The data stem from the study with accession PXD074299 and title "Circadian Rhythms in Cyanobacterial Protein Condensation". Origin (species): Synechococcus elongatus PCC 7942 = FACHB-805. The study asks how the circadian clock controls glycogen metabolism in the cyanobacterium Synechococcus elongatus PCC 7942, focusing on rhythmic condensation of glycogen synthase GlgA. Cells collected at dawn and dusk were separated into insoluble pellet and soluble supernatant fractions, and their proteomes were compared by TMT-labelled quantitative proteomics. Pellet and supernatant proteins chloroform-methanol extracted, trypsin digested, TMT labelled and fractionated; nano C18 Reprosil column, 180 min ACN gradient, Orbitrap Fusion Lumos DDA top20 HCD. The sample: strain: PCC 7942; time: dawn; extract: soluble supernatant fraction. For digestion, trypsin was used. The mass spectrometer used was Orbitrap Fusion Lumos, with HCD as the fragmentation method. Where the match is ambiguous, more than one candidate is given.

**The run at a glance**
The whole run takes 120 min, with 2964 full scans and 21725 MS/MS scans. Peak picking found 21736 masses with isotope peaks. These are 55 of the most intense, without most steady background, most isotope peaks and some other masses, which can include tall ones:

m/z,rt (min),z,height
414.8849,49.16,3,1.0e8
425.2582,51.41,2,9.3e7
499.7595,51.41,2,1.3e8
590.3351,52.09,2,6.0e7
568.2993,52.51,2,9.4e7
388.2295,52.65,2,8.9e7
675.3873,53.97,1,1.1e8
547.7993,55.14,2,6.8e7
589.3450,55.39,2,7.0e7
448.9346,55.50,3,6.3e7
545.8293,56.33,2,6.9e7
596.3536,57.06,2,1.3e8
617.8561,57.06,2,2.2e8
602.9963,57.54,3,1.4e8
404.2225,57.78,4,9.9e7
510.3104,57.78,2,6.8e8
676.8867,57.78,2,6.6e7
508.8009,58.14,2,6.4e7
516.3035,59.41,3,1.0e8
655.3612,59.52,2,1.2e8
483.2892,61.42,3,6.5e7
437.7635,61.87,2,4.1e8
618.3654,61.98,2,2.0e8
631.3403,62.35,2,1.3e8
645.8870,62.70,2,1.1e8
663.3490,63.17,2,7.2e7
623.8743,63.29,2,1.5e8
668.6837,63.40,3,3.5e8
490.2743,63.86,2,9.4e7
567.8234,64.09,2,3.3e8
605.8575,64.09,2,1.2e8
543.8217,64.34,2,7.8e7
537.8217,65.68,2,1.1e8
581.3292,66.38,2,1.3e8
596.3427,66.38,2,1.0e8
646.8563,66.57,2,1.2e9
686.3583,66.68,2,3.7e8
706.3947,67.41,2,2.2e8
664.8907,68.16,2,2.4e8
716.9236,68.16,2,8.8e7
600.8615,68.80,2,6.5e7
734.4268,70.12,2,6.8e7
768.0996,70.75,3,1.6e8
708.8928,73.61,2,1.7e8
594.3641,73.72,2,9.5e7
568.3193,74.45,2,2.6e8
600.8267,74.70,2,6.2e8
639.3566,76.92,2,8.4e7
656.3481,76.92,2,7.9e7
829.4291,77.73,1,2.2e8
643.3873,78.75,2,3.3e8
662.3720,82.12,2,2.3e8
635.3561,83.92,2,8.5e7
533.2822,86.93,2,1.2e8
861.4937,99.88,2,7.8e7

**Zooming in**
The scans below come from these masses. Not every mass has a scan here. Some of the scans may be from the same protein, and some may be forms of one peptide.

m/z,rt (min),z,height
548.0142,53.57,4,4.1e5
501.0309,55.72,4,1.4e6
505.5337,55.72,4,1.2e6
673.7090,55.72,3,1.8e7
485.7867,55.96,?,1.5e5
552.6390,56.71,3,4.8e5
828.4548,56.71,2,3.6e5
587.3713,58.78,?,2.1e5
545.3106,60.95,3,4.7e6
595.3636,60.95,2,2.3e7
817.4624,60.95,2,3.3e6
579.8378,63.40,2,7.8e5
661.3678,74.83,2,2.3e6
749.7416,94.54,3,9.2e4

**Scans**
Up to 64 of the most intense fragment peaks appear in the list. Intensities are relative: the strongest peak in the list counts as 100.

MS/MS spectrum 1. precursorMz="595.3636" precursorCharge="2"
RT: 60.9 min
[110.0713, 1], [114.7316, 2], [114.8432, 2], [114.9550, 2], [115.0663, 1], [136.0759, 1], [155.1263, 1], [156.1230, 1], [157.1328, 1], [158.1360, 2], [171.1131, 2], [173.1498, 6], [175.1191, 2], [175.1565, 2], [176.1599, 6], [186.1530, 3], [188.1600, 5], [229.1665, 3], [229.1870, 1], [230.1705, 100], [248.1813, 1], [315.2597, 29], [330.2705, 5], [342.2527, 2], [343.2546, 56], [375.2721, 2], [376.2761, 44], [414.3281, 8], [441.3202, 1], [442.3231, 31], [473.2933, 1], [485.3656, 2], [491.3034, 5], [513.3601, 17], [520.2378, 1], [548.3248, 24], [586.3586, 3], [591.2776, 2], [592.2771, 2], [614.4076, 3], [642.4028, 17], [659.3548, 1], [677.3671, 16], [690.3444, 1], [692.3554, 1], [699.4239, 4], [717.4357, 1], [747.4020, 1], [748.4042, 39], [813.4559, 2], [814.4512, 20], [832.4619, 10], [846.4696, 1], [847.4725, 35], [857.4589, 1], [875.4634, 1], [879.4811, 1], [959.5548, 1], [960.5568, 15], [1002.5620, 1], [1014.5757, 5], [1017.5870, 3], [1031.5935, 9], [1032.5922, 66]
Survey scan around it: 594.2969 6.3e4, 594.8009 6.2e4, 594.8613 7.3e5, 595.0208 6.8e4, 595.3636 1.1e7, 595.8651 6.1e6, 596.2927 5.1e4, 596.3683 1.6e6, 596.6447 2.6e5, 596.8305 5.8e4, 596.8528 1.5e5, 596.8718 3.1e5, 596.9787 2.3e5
Proposed peptide: (tmt)-LVDGEAK(tmt)
Posterior probability: 0.35
Protein: DUF3727 domain-containing protein (Synpcc7942_2397, Q31KJ2), if the peptide is right
Assigned peaks: y1 (376.2761), y5 (748.4042), y6 (847.4725), b1 (343.2546), b2 (442.3231), b6 (814.4512), a1 (315.2597), a2 (414.3281), precursor-H2O++ (586.3586), whole tag (230.1705)

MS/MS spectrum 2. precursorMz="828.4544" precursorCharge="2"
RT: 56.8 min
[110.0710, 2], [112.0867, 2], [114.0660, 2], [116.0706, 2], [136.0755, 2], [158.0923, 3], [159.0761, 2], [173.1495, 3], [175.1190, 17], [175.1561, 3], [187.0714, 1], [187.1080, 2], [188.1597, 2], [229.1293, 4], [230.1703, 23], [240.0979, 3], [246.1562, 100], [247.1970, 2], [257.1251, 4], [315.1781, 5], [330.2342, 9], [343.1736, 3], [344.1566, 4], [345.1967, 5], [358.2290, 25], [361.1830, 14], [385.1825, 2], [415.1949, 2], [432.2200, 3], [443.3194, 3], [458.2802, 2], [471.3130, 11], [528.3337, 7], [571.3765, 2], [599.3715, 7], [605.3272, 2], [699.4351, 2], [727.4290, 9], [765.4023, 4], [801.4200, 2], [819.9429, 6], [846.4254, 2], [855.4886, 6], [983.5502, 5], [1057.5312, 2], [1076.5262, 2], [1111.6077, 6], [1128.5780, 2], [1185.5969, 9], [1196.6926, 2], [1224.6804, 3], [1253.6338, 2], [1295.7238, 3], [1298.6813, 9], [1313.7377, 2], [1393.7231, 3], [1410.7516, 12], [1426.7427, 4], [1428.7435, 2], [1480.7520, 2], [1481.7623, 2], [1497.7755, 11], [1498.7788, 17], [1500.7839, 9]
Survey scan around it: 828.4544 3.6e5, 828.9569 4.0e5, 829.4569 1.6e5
Proposed peptide: (tmt)-QIGAQQQQLAN(deam)AR
Posterior probability: 0.99
Protein: Type IV pilus assembly protein PilO (Synpcc7942_2451, Q31KD8)
Assigned peaks: y1 (175.1190), y2 (246.1562), y3 (361.1830), y4 (432.2200), y7 (801.4200), y9 (1057.5312), y10 (1128.5780), y11 (1185.5969), y12 (1298.6813), b1 (358.2290), b2 (471.3130), b3 (528.3337), b4 (599.3715), b5 (727.4290), b6 (855.4886), b7 (983.5502), b8 (1111.6077), b9 (1224.6804), b10 (1295.7238), b11 (1410.7516), y1-NH3 (158.0923), y2-NH3 (229.1293), y3-H2O (343.1736), y3-NH3 (344.1566), y4-NH3 (415.1949), b11-NH3 (1393.7231), a1 (330.2342), a2 (443.3194), a4 (571.3765), a5 (699.4351), a9 (1196.6926), precursor-NH3++ (819.9429), int(AN(deam)-CO) (159.0761), int(AN(deam)) (187.0714), int(QQ) (257.1251), int(QQQ) (385.1825), imm R-NH3 (112.0867), whole tag (230.1703)

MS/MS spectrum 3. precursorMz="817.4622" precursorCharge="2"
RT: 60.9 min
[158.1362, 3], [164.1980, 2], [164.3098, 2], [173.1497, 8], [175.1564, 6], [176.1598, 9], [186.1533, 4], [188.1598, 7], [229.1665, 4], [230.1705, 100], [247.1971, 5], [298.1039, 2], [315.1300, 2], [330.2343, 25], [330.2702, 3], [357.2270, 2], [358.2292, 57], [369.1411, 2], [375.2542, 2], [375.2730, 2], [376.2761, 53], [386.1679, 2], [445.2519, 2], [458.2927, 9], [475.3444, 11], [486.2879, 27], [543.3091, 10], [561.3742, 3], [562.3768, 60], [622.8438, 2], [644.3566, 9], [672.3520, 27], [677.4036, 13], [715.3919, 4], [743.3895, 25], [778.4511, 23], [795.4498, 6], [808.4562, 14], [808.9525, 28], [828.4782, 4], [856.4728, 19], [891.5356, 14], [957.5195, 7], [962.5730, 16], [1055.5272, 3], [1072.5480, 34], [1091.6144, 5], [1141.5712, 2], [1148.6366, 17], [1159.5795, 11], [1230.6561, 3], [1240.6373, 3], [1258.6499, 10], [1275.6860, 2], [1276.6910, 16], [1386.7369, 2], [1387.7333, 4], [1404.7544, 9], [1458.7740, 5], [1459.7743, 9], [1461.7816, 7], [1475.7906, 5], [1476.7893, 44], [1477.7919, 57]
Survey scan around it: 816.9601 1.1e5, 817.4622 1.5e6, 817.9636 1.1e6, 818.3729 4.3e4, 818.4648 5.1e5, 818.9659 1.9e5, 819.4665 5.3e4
Proposed peptide: (tmt)-QQGEALTDSVK(tmt)
Posterior probability: 0.99
Protein: Methionine--tRNA ligase (metG, Q31P47)
Assigned peaks: y1 (376.2761), y2 (475.3444), y3 (562.3768), y4 (677.4036), y5 (778.4511), y6 (891.5356), y7 (962.5730), y8 (1091.6144), y9 (1148.6366), y10 (1276.6910), b1 (358.2292), b2 (486.2879), b3 (543.3091), b4 (672.3520), b5 (743.3895), b6 (856.4728), b7 (957.5195), b8 (1072.5480), b9 (1159.5795), b10 (1258.6499), b8-NH3 (1055.5272), b9-H2O (1141.5712), b10-H2O (1240.6373), a1 (330.2343), a2 (458.2927), a4 (644.3566), a5 (715.3919), a6 (828.4782), a10 (1230.6561), precursor-H2O++ (808.4562), precursor-NH3++ (808.9525), int(QGE) (315.1300), int(QGEA) (386.1679), whole tag (230.1705)

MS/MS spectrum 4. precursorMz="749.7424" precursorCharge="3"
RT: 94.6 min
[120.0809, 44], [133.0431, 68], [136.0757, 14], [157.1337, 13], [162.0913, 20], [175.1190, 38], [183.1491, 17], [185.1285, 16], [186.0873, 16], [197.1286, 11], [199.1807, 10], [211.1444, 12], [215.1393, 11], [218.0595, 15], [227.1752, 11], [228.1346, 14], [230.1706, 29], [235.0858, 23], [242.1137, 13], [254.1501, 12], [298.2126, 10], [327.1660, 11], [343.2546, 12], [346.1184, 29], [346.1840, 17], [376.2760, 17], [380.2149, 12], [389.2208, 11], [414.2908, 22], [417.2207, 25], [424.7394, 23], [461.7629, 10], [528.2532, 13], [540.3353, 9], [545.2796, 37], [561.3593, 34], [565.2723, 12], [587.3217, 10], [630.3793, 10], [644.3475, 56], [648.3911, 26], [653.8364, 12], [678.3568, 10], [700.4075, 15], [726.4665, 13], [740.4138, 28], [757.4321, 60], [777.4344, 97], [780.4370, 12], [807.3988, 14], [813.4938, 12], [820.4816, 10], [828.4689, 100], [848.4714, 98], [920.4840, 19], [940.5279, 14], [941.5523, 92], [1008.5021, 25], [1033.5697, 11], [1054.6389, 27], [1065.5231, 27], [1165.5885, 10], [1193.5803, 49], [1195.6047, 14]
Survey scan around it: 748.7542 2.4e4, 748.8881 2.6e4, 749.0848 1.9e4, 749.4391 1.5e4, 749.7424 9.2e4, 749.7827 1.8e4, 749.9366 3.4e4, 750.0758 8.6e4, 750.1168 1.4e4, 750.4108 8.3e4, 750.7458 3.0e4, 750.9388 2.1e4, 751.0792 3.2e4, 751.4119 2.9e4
Proposed peptide: (tmt)-LAFSEAC(cam)GQILALVQAGNR
Posterior probability: 0.99
Protein: Methionine--tRNA ligase (metG, Q31P47)
Assigned peaks: y1 (175.1190), y3 (346.1840), y4 (417.2207), y5 (545.2796), y6 (644.3475), y7 (757.4321), y8 (828.4689), y9 (941.5523), y10 (1054.6389), b1 (343.2546), b2 (414.2908), b3 (561.3593), b4 (648.3911), b5 (777.4344), b6 (848.4714), b7 (1008.5021), b8 (1065.5231), b9 (1193.5803), y5-NH3 (528.2532), b4-H2O (630.3793), a6 (820.4816), a9 (1165.5885), int(LA-CO) (157.1337), int(LA) (185.1285), int(GQ) (186.0873), int(IL-CO) (199.1807), int(C(cam)G) (218.0595), int(IL) (227.1752), int(VQ) (228.1346), int(ILA) (298.2126), int(C(cam)GQ) (346.1184), imm F (120.0809), imm C(cam) (133.0431), whole tag (230.1706)

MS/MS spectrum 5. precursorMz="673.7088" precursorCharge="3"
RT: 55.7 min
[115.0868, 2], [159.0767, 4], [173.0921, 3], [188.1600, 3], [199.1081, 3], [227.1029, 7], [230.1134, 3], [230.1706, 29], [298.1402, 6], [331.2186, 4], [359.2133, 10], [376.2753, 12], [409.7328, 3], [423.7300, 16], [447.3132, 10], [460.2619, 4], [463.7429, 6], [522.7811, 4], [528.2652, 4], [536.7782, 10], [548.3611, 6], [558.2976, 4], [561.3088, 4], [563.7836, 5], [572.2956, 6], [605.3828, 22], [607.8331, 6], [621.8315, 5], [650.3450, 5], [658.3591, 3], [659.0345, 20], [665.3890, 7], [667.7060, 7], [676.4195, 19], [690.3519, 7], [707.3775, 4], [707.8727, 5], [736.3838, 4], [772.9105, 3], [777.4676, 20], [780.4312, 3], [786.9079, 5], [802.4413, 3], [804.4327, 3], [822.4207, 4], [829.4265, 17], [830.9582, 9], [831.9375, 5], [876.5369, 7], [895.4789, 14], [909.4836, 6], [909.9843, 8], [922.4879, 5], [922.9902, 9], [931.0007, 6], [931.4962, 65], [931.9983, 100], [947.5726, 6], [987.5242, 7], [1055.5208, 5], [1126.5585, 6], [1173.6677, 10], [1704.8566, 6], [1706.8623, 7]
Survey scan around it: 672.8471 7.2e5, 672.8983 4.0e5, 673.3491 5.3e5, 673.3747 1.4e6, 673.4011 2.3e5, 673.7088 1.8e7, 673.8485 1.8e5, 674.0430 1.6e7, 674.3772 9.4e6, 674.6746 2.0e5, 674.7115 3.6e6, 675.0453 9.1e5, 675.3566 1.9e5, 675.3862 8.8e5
Proposed peptide: (tmt)-ETTERPEAVTAGTAK(tmt)
Posterior probability: 0.99
Protein: UDP-N-acetylglucosamine 2-epimerase (non-hydrolyzing) (Synpcc7942_0552, Q31QT5)
Assigned peaks: y1 (376.2753), y2 (447.3132), y3 (548.3611), y4 (605.3828), y5 (676.4195), y6 (777.4676), y7 (876.5369), y8 (947.5726), y10 (1173.6677), y11++ (665.3890), y13++ (780.4312), y14++ (830.9582), b1 (359.2133), b2 (460.2619), b3 (561.3088), b4 (690.3519), b5++ (423.7300), b7++ (536.7782), b8++ (572.2956), b9++ (621.8315), b11++ (707.8727), b12++ (736.3838), b13++ (786.9079), b14++ (822.4207), b5-NH3 (829.4265), b6-NH3++ (463.7429), b7-NH3 (1055.5208), b7-NH3++ (528.2652), b8-NH3 (1126.5585), b8-NH3++ (563.7836), a1 (331.2186), precursor-H2O+++ (667.7060), int(GT) (159.0767), int(TA) (173.0921), int(PE-CO) (199.1081), int(PE) (227.1029), int(TAG) (230.1134), int(PEA) (298.1402), whole tag (230.1706)

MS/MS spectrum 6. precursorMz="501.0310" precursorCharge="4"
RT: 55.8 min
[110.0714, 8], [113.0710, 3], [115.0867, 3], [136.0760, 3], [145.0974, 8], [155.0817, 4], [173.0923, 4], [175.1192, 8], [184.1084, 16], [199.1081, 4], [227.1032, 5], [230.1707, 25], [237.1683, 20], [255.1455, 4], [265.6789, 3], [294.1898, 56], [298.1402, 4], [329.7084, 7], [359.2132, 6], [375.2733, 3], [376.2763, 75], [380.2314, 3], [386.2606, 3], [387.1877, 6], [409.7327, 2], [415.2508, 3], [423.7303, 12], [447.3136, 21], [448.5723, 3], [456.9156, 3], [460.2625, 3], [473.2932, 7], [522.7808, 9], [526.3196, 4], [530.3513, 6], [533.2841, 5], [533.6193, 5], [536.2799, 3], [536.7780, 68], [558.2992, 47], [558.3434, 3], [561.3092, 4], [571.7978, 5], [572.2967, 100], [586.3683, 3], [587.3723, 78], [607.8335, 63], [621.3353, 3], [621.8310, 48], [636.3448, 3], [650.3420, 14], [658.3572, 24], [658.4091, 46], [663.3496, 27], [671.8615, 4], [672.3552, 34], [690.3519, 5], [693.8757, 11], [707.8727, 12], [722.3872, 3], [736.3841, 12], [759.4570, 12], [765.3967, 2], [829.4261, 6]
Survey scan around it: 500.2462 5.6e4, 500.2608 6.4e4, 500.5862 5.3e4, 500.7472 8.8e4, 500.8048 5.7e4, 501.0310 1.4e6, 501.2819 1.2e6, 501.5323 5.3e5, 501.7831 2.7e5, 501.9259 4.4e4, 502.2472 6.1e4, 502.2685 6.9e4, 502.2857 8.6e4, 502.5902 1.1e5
Relative to scan 5, the neutral mass is about 18.01 Da lighter. Shared peaks include scan 5's b5++, b7++, b8++, b9++, b11++, b12++, y1 and y2. Shifted by that mass: that scan's y3 to 530.3513, y4 to 587.3723, y5 to 658.4091, y6 to 759.4570.
Proposed peptide: (tmt)-ETTERPEAVTAGT(-h2o)AK(tmt)
Posterior probability: 0.90
Protein: UDP-N-acetylglucosamine 2-epimerase (non-hydrolyzing) (Synpcc7942_0552, Q31QT5)
Assigned peaks: y1 (376.2763), y2 (447.3136), y3 (530.3513), y3++ (265.6789), y4 (587.3723), y4++ (294.1898), y5 (658.4091), y5++ (329.7084), y6 (759.4570), y6++ (380.2314), b1 (359.2132), b2 (460.2625), b3 (561.3092), b4 (690.3519), b5++ (423.7303), b7++ (536.7780), b8++ (572.2967), b9++ (621.8310), b10++ (672.3552), b11++ (707.8727), b12++ (736.3841), b5-NH3 (829.4261), b10-H2O++ (663.3496), int(TA-CO) (145.0974), int(T(-h2o)A) (155.0817), int(TA) (173.0923), int(PE-CO) (199.1081), int(PE) (227.1032), int(PEA) (298.1402), whole tag (230.1707)

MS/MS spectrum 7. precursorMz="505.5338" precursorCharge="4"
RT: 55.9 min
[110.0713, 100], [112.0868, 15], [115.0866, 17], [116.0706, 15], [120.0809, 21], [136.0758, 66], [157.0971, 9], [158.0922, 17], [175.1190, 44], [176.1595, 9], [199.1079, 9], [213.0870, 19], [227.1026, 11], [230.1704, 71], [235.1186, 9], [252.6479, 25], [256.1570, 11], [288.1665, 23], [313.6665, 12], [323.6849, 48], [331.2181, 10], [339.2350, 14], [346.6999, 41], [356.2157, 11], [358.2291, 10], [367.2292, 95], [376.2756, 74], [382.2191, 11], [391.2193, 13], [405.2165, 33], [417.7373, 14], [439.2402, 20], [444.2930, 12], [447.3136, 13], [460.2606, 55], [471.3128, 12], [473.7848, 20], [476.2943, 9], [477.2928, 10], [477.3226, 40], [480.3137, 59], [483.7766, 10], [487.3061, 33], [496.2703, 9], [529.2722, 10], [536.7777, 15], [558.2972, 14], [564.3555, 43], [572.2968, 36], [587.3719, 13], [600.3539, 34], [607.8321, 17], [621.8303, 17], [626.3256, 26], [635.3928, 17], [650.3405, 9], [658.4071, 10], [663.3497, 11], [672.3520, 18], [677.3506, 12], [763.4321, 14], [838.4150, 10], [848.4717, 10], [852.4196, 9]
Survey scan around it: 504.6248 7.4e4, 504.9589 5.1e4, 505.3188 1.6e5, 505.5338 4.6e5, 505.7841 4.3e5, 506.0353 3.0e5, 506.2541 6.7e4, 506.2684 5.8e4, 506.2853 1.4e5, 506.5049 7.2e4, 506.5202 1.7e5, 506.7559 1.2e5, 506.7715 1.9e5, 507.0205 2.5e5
The same neutral mass as scan 5, at another charge and at about the same time. The peaks in common include that scan's b2, b7++, b8++, b9++, y1 and y2.
Proposed peptide: (tmt)-ETTERPEAVTAGTAK(tmt)
Posterior probability: 0.99
Protein: UDP-N-acetylglucosamine 2-epimerase (non-hydrolyzing) (Synpcc7942_0552, Q31QT5)
Assigned peaks: y1 (376.2756), y2 (447.3136), b2 (460.2606), b7++ (536.7777), b8++ (572.2968), b9++ (621.8303), b10++ (672.3520), y4-H2O (587.3719), y5-H2O (658.4071), b10-H2O++ (663.3497), a1 (331.2181), imm R-NH3 (112.0868), whole tag (230.1704)

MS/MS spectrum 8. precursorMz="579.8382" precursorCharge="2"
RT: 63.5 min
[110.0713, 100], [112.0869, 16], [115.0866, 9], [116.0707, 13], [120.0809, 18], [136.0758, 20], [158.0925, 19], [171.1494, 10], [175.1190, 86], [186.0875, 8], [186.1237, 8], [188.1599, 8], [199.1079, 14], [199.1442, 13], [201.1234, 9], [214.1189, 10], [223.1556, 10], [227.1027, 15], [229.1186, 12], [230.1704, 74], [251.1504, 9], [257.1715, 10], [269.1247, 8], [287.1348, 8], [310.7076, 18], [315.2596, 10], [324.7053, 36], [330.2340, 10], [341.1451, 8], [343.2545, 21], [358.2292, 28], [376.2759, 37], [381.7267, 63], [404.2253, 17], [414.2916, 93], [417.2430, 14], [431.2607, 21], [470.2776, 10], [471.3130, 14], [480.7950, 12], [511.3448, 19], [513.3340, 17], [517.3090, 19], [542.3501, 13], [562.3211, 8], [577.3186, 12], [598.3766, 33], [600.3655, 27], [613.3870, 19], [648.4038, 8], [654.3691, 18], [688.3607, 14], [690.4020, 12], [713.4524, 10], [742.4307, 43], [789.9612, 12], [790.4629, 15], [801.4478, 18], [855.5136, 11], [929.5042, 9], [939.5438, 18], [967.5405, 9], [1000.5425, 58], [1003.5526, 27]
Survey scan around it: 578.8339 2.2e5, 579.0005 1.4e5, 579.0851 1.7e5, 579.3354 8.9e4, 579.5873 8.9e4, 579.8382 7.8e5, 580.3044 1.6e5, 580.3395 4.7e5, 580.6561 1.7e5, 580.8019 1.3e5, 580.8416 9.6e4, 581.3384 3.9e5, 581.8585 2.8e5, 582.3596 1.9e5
Proposed peptide: (tmt)-QIAAELER
Posterior probability: 0.99
Protein: Small GTP-binding protein domain (Synpcc7942_1709, Q31MI0)
Assigned peaks: y1 (175.1190), y3 (417.2430), y6 (688.3607), y7 (801.4478), b1 (358.2292), b2 (471.3130), b3 (542.3501), b4 (613.3870), b5 (742.4307), b6 (855.5136), y1-NH3 (158.0925), y2-NH3 (287.1348), a1 (330.2340), imm R-NH3 (112.0869), whole tag (230.1704)
Apparently also in the isolation window: (tmt)-LAPHNVVVEGQPELSHK(tmt) (4+, m/z 578.83): y1 (376.2759), b2 (414.2916), b3 (511.3448), y2 (513.3340), y3 (600.3655), b4 (648.4038), y4 (713.4524), y6 (939.5438)

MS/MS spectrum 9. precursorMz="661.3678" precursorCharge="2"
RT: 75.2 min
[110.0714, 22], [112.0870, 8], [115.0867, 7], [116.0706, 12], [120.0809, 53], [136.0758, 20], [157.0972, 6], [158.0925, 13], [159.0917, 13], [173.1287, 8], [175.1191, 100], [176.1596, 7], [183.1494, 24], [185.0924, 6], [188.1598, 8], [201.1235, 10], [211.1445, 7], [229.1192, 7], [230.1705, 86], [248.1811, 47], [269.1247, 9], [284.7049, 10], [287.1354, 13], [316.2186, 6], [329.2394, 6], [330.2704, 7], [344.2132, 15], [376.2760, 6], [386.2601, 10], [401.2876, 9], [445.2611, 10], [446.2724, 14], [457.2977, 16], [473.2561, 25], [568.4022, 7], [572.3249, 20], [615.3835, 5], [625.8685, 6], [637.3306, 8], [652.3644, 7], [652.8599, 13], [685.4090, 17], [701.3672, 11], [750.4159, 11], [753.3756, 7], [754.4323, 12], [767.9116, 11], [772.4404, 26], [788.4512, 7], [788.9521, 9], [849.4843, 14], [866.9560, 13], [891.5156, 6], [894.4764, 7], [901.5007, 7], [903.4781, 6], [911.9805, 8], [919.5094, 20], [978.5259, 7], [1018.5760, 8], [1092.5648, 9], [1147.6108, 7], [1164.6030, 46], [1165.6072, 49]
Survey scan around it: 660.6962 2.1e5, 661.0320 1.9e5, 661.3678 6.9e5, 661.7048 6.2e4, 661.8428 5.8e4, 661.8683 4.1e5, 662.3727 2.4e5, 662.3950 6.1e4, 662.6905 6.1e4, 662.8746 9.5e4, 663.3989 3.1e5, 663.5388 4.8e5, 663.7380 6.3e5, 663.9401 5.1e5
Proposed peptide: (tmt)-NEVLSFVER
Posterior probability: 0.99
Protein: Methionine--tRNA ligase (metG, Q31P47)
Assigned peaks: y1 (175.1191), y5 (637.3306), y6 (750.4159), y7 (849.4843), y8 (978.5259), b1 (344.2132), b2 (473.2561), b3 (572.3249), b4 (685.4090), b5 (772.4404), b6 (919.5094), b7 (1018.5760), b8 (1147.6108), y1-NH3 (158.0925), y2-NH3 (287.1354), b5-H2O (754.4323), b6-H2O (901.5007), a1 (316.2186), a2 (445.2611), a6 (891.5156), precursor-H2O++ (652.3644), precursor-NH3++ (652.8599), int(LS-CO) (173.1287), int(LS) (201.1235), int(EV) (229.1192), imm R-NH3 (112.0870), imm F (120.0809), whole tag (230.1705)

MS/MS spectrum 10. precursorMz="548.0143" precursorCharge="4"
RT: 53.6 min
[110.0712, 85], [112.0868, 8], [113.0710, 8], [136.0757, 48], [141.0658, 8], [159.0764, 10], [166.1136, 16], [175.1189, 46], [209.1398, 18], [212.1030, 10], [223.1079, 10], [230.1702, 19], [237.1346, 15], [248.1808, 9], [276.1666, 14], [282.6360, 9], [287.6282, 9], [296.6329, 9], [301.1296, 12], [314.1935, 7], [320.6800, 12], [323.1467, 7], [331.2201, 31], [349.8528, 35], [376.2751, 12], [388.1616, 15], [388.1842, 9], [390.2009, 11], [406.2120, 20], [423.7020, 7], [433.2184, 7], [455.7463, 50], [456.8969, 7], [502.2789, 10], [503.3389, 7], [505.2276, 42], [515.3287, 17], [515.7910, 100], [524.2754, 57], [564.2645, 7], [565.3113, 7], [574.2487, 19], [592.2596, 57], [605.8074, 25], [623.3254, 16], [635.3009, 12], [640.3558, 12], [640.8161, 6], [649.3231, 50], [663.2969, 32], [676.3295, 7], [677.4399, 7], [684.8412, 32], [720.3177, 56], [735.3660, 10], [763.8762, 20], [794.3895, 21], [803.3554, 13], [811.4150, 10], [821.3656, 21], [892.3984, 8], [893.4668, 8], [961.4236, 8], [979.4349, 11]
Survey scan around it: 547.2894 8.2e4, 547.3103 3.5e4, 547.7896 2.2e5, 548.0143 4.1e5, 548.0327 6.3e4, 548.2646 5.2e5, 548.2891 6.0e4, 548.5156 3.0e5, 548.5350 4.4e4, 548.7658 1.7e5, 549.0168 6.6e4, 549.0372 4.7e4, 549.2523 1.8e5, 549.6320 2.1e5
Proposed peptide: (tmt)-C(cam)DSAGTASYHVGNPPDRR
Posterior probability: 0.99
Protein: protein-tyrosine-phosphatase (sek0007, Q8GMS9)
Assigned peaks: y1 (175.1189), y2 (331.2201), y2++ (166.1136), y5 (640.3558), y5++ (320.6800), y7 (811.4150), y7++ (406.2120), y8++ (455.7463), y9++ (524.2754), y9+++ (349.8528), y10++ (605.8074), y11++ (649.3231), y11+++ (433.2184), y12++ (684.8412), y12+++ (456.8969), y13++ (735.3660), y14++ (763.8762), b1 (390.2009), b2 (505.2276), b3 (592.2596), b4 (663.2969), b5 (720.3177), b6 (821.3656), b7 (892.3984), b8 (979.4349), y2-NH3 (314.1935), y5-NH3 (623.3254), y7-NH3 (794.3895), y8-NH3 (893.4668), y11-NH3++ (640.8161), y12-NH3++ (676.3295), b3-H2O (574.2487), b6-H2O (803.3554), b8-H2O (961.4236), a3 (564.2645), a4 (635.3009), int(SA-H2O) (141.0658), int(SA) (159.0764), int(HV-CO) (209.1398), int(NP) (212.1030), int(HV) (237.1346), int(YH) (301.1296), int(SYH) (388.1616), imm H (110.0712), imm R-NH3 (112.0868), imm Y (136.0757), whole tag (230.1702)

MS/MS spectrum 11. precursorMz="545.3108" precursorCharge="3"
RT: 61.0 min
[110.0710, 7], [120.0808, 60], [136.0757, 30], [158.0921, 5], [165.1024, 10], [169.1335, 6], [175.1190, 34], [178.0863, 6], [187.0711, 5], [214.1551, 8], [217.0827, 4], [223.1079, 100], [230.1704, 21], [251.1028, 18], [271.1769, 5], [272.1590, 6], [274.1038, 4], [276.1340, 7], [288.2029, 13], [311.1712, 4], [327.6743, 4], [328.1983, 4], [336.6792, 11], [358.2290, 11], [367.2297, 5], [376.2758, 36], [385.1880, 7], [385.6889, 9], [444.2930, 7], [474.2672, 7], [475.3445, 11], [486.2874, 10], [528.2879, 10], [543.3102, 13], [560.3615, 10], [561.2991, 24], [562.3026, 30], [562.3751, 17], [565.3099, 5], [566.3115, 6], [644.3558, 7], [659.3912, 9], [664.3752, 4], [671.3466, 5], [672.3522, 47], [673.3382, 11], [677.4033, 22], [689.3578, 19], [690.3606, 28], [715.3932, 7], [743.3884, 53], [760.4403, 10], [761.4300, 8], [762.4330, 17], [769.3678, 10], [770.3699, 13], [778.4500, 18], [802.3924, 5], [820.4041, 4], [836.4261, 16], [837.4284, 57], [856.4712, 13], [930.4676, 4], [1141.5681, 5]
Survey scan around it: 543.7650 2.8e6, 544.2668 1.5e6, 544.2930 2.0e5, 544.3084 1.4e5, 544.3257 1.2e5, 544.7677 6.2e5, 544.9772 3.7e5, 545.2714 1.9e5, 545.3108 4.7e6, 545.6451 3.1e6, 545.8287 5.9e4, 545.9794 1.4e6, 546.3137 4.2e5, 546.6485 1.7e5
The same neutral mass as scan 3, in a different charge state and at about the same time. Recurring here: that scan's b4, b5, b6, y1, y2, y3, y4 and y5.
Proposed peptide: (tmt)-QQGEALTDSVK(tmt)
Posterior probability: 0.99
Protein: Methionine--tRNA ligase (metG, Q31P47)
Assigned peaks: y1 (376.2758), y2 (475.3445), y3 (562.3751), y4 (677.4033), y5 (778.4500), b1 (358.2290), b2 (486.2874), b3 (543.3102), b4 (672.3522), b5 (743.3884), b6 (856.4712), y4-H2O (659.3912), y5-H2O (760.4403), y5-NH3 (761.4300), y9-NH3++ (566.3115), b9-H2O (1141.5681), a4 (644.3558), a5 (715.3932), whole tag (230.1704)

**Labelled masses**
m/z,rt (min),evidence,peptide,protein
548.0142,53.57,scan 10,(tmt)-C(cam)DSAGTASYHVGNPPDRR,protein-tyrosine-phosphatase (Q8GMS9)
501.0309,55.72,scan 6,(tmt)-ETTERPEAVTAGT(-h2o)AK(tmt),UDP-N-acetylglucosamine 2-epimerase (non-hydrolyzing) (Q31QT5)
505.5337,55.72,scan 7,(tmt)-ETTERPEAVTAGTAK(tmt),UDP-N-acetylglucosamine 2-epimerase (non-hydrolyzing) (Q31QT5)
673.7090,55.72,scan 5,(tmt)-ETTERPEAVTAGTAK(tmt),UDP-N-acetylglucosamine 2-epimerase (non-hydrolyzing) (Q31QT5)
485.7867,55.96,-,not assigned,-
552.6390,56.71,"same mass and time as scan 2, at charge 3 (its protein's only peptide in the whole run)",(tmt)-QIGAQQQQLAN(deam)AR,Type IV pilus assembly protein PilO (Q31KD8) (rests on one peptide)
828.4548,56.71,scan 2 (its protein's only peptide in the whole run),(tmt)-QIGAQQQQLAN(deam)AR,Type IV pilus assembly protein PilO (Q31KD8) (rests on one peptide)
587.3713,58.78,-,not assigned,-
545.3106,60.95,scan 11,(tmt)-QQGEALTDSVK(tmt),metG
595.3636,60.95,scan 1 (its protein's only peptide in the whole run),(tmt)-LVDGEAK(tmt) (only a guess),"DUF3727 domain-containing protein (Q31KJ2), if the peptide is right (rests on one peptide)"
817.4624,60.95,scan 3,(tmt)-QQGEALTDSVK(tmt),metG
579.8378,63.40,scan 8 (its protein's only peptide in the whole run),(tmt)-QIAAELER,Small GTP-binding protein domain (Q31MI0) (rests on one peptide)
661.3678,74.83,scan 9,(tmt)-NEVLSFVER,metG
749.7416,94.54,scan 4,(tmt)-LAFSEAC(cam)GQILALVQAGNR,metG

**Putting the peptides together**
- Scans 3, 4, 9 and 11: 3 peptides of Methionine--tRNA ligase (metG, Q31P47). These scans cover residues 190-198, 391-401 and 407-425 of its 525 residues.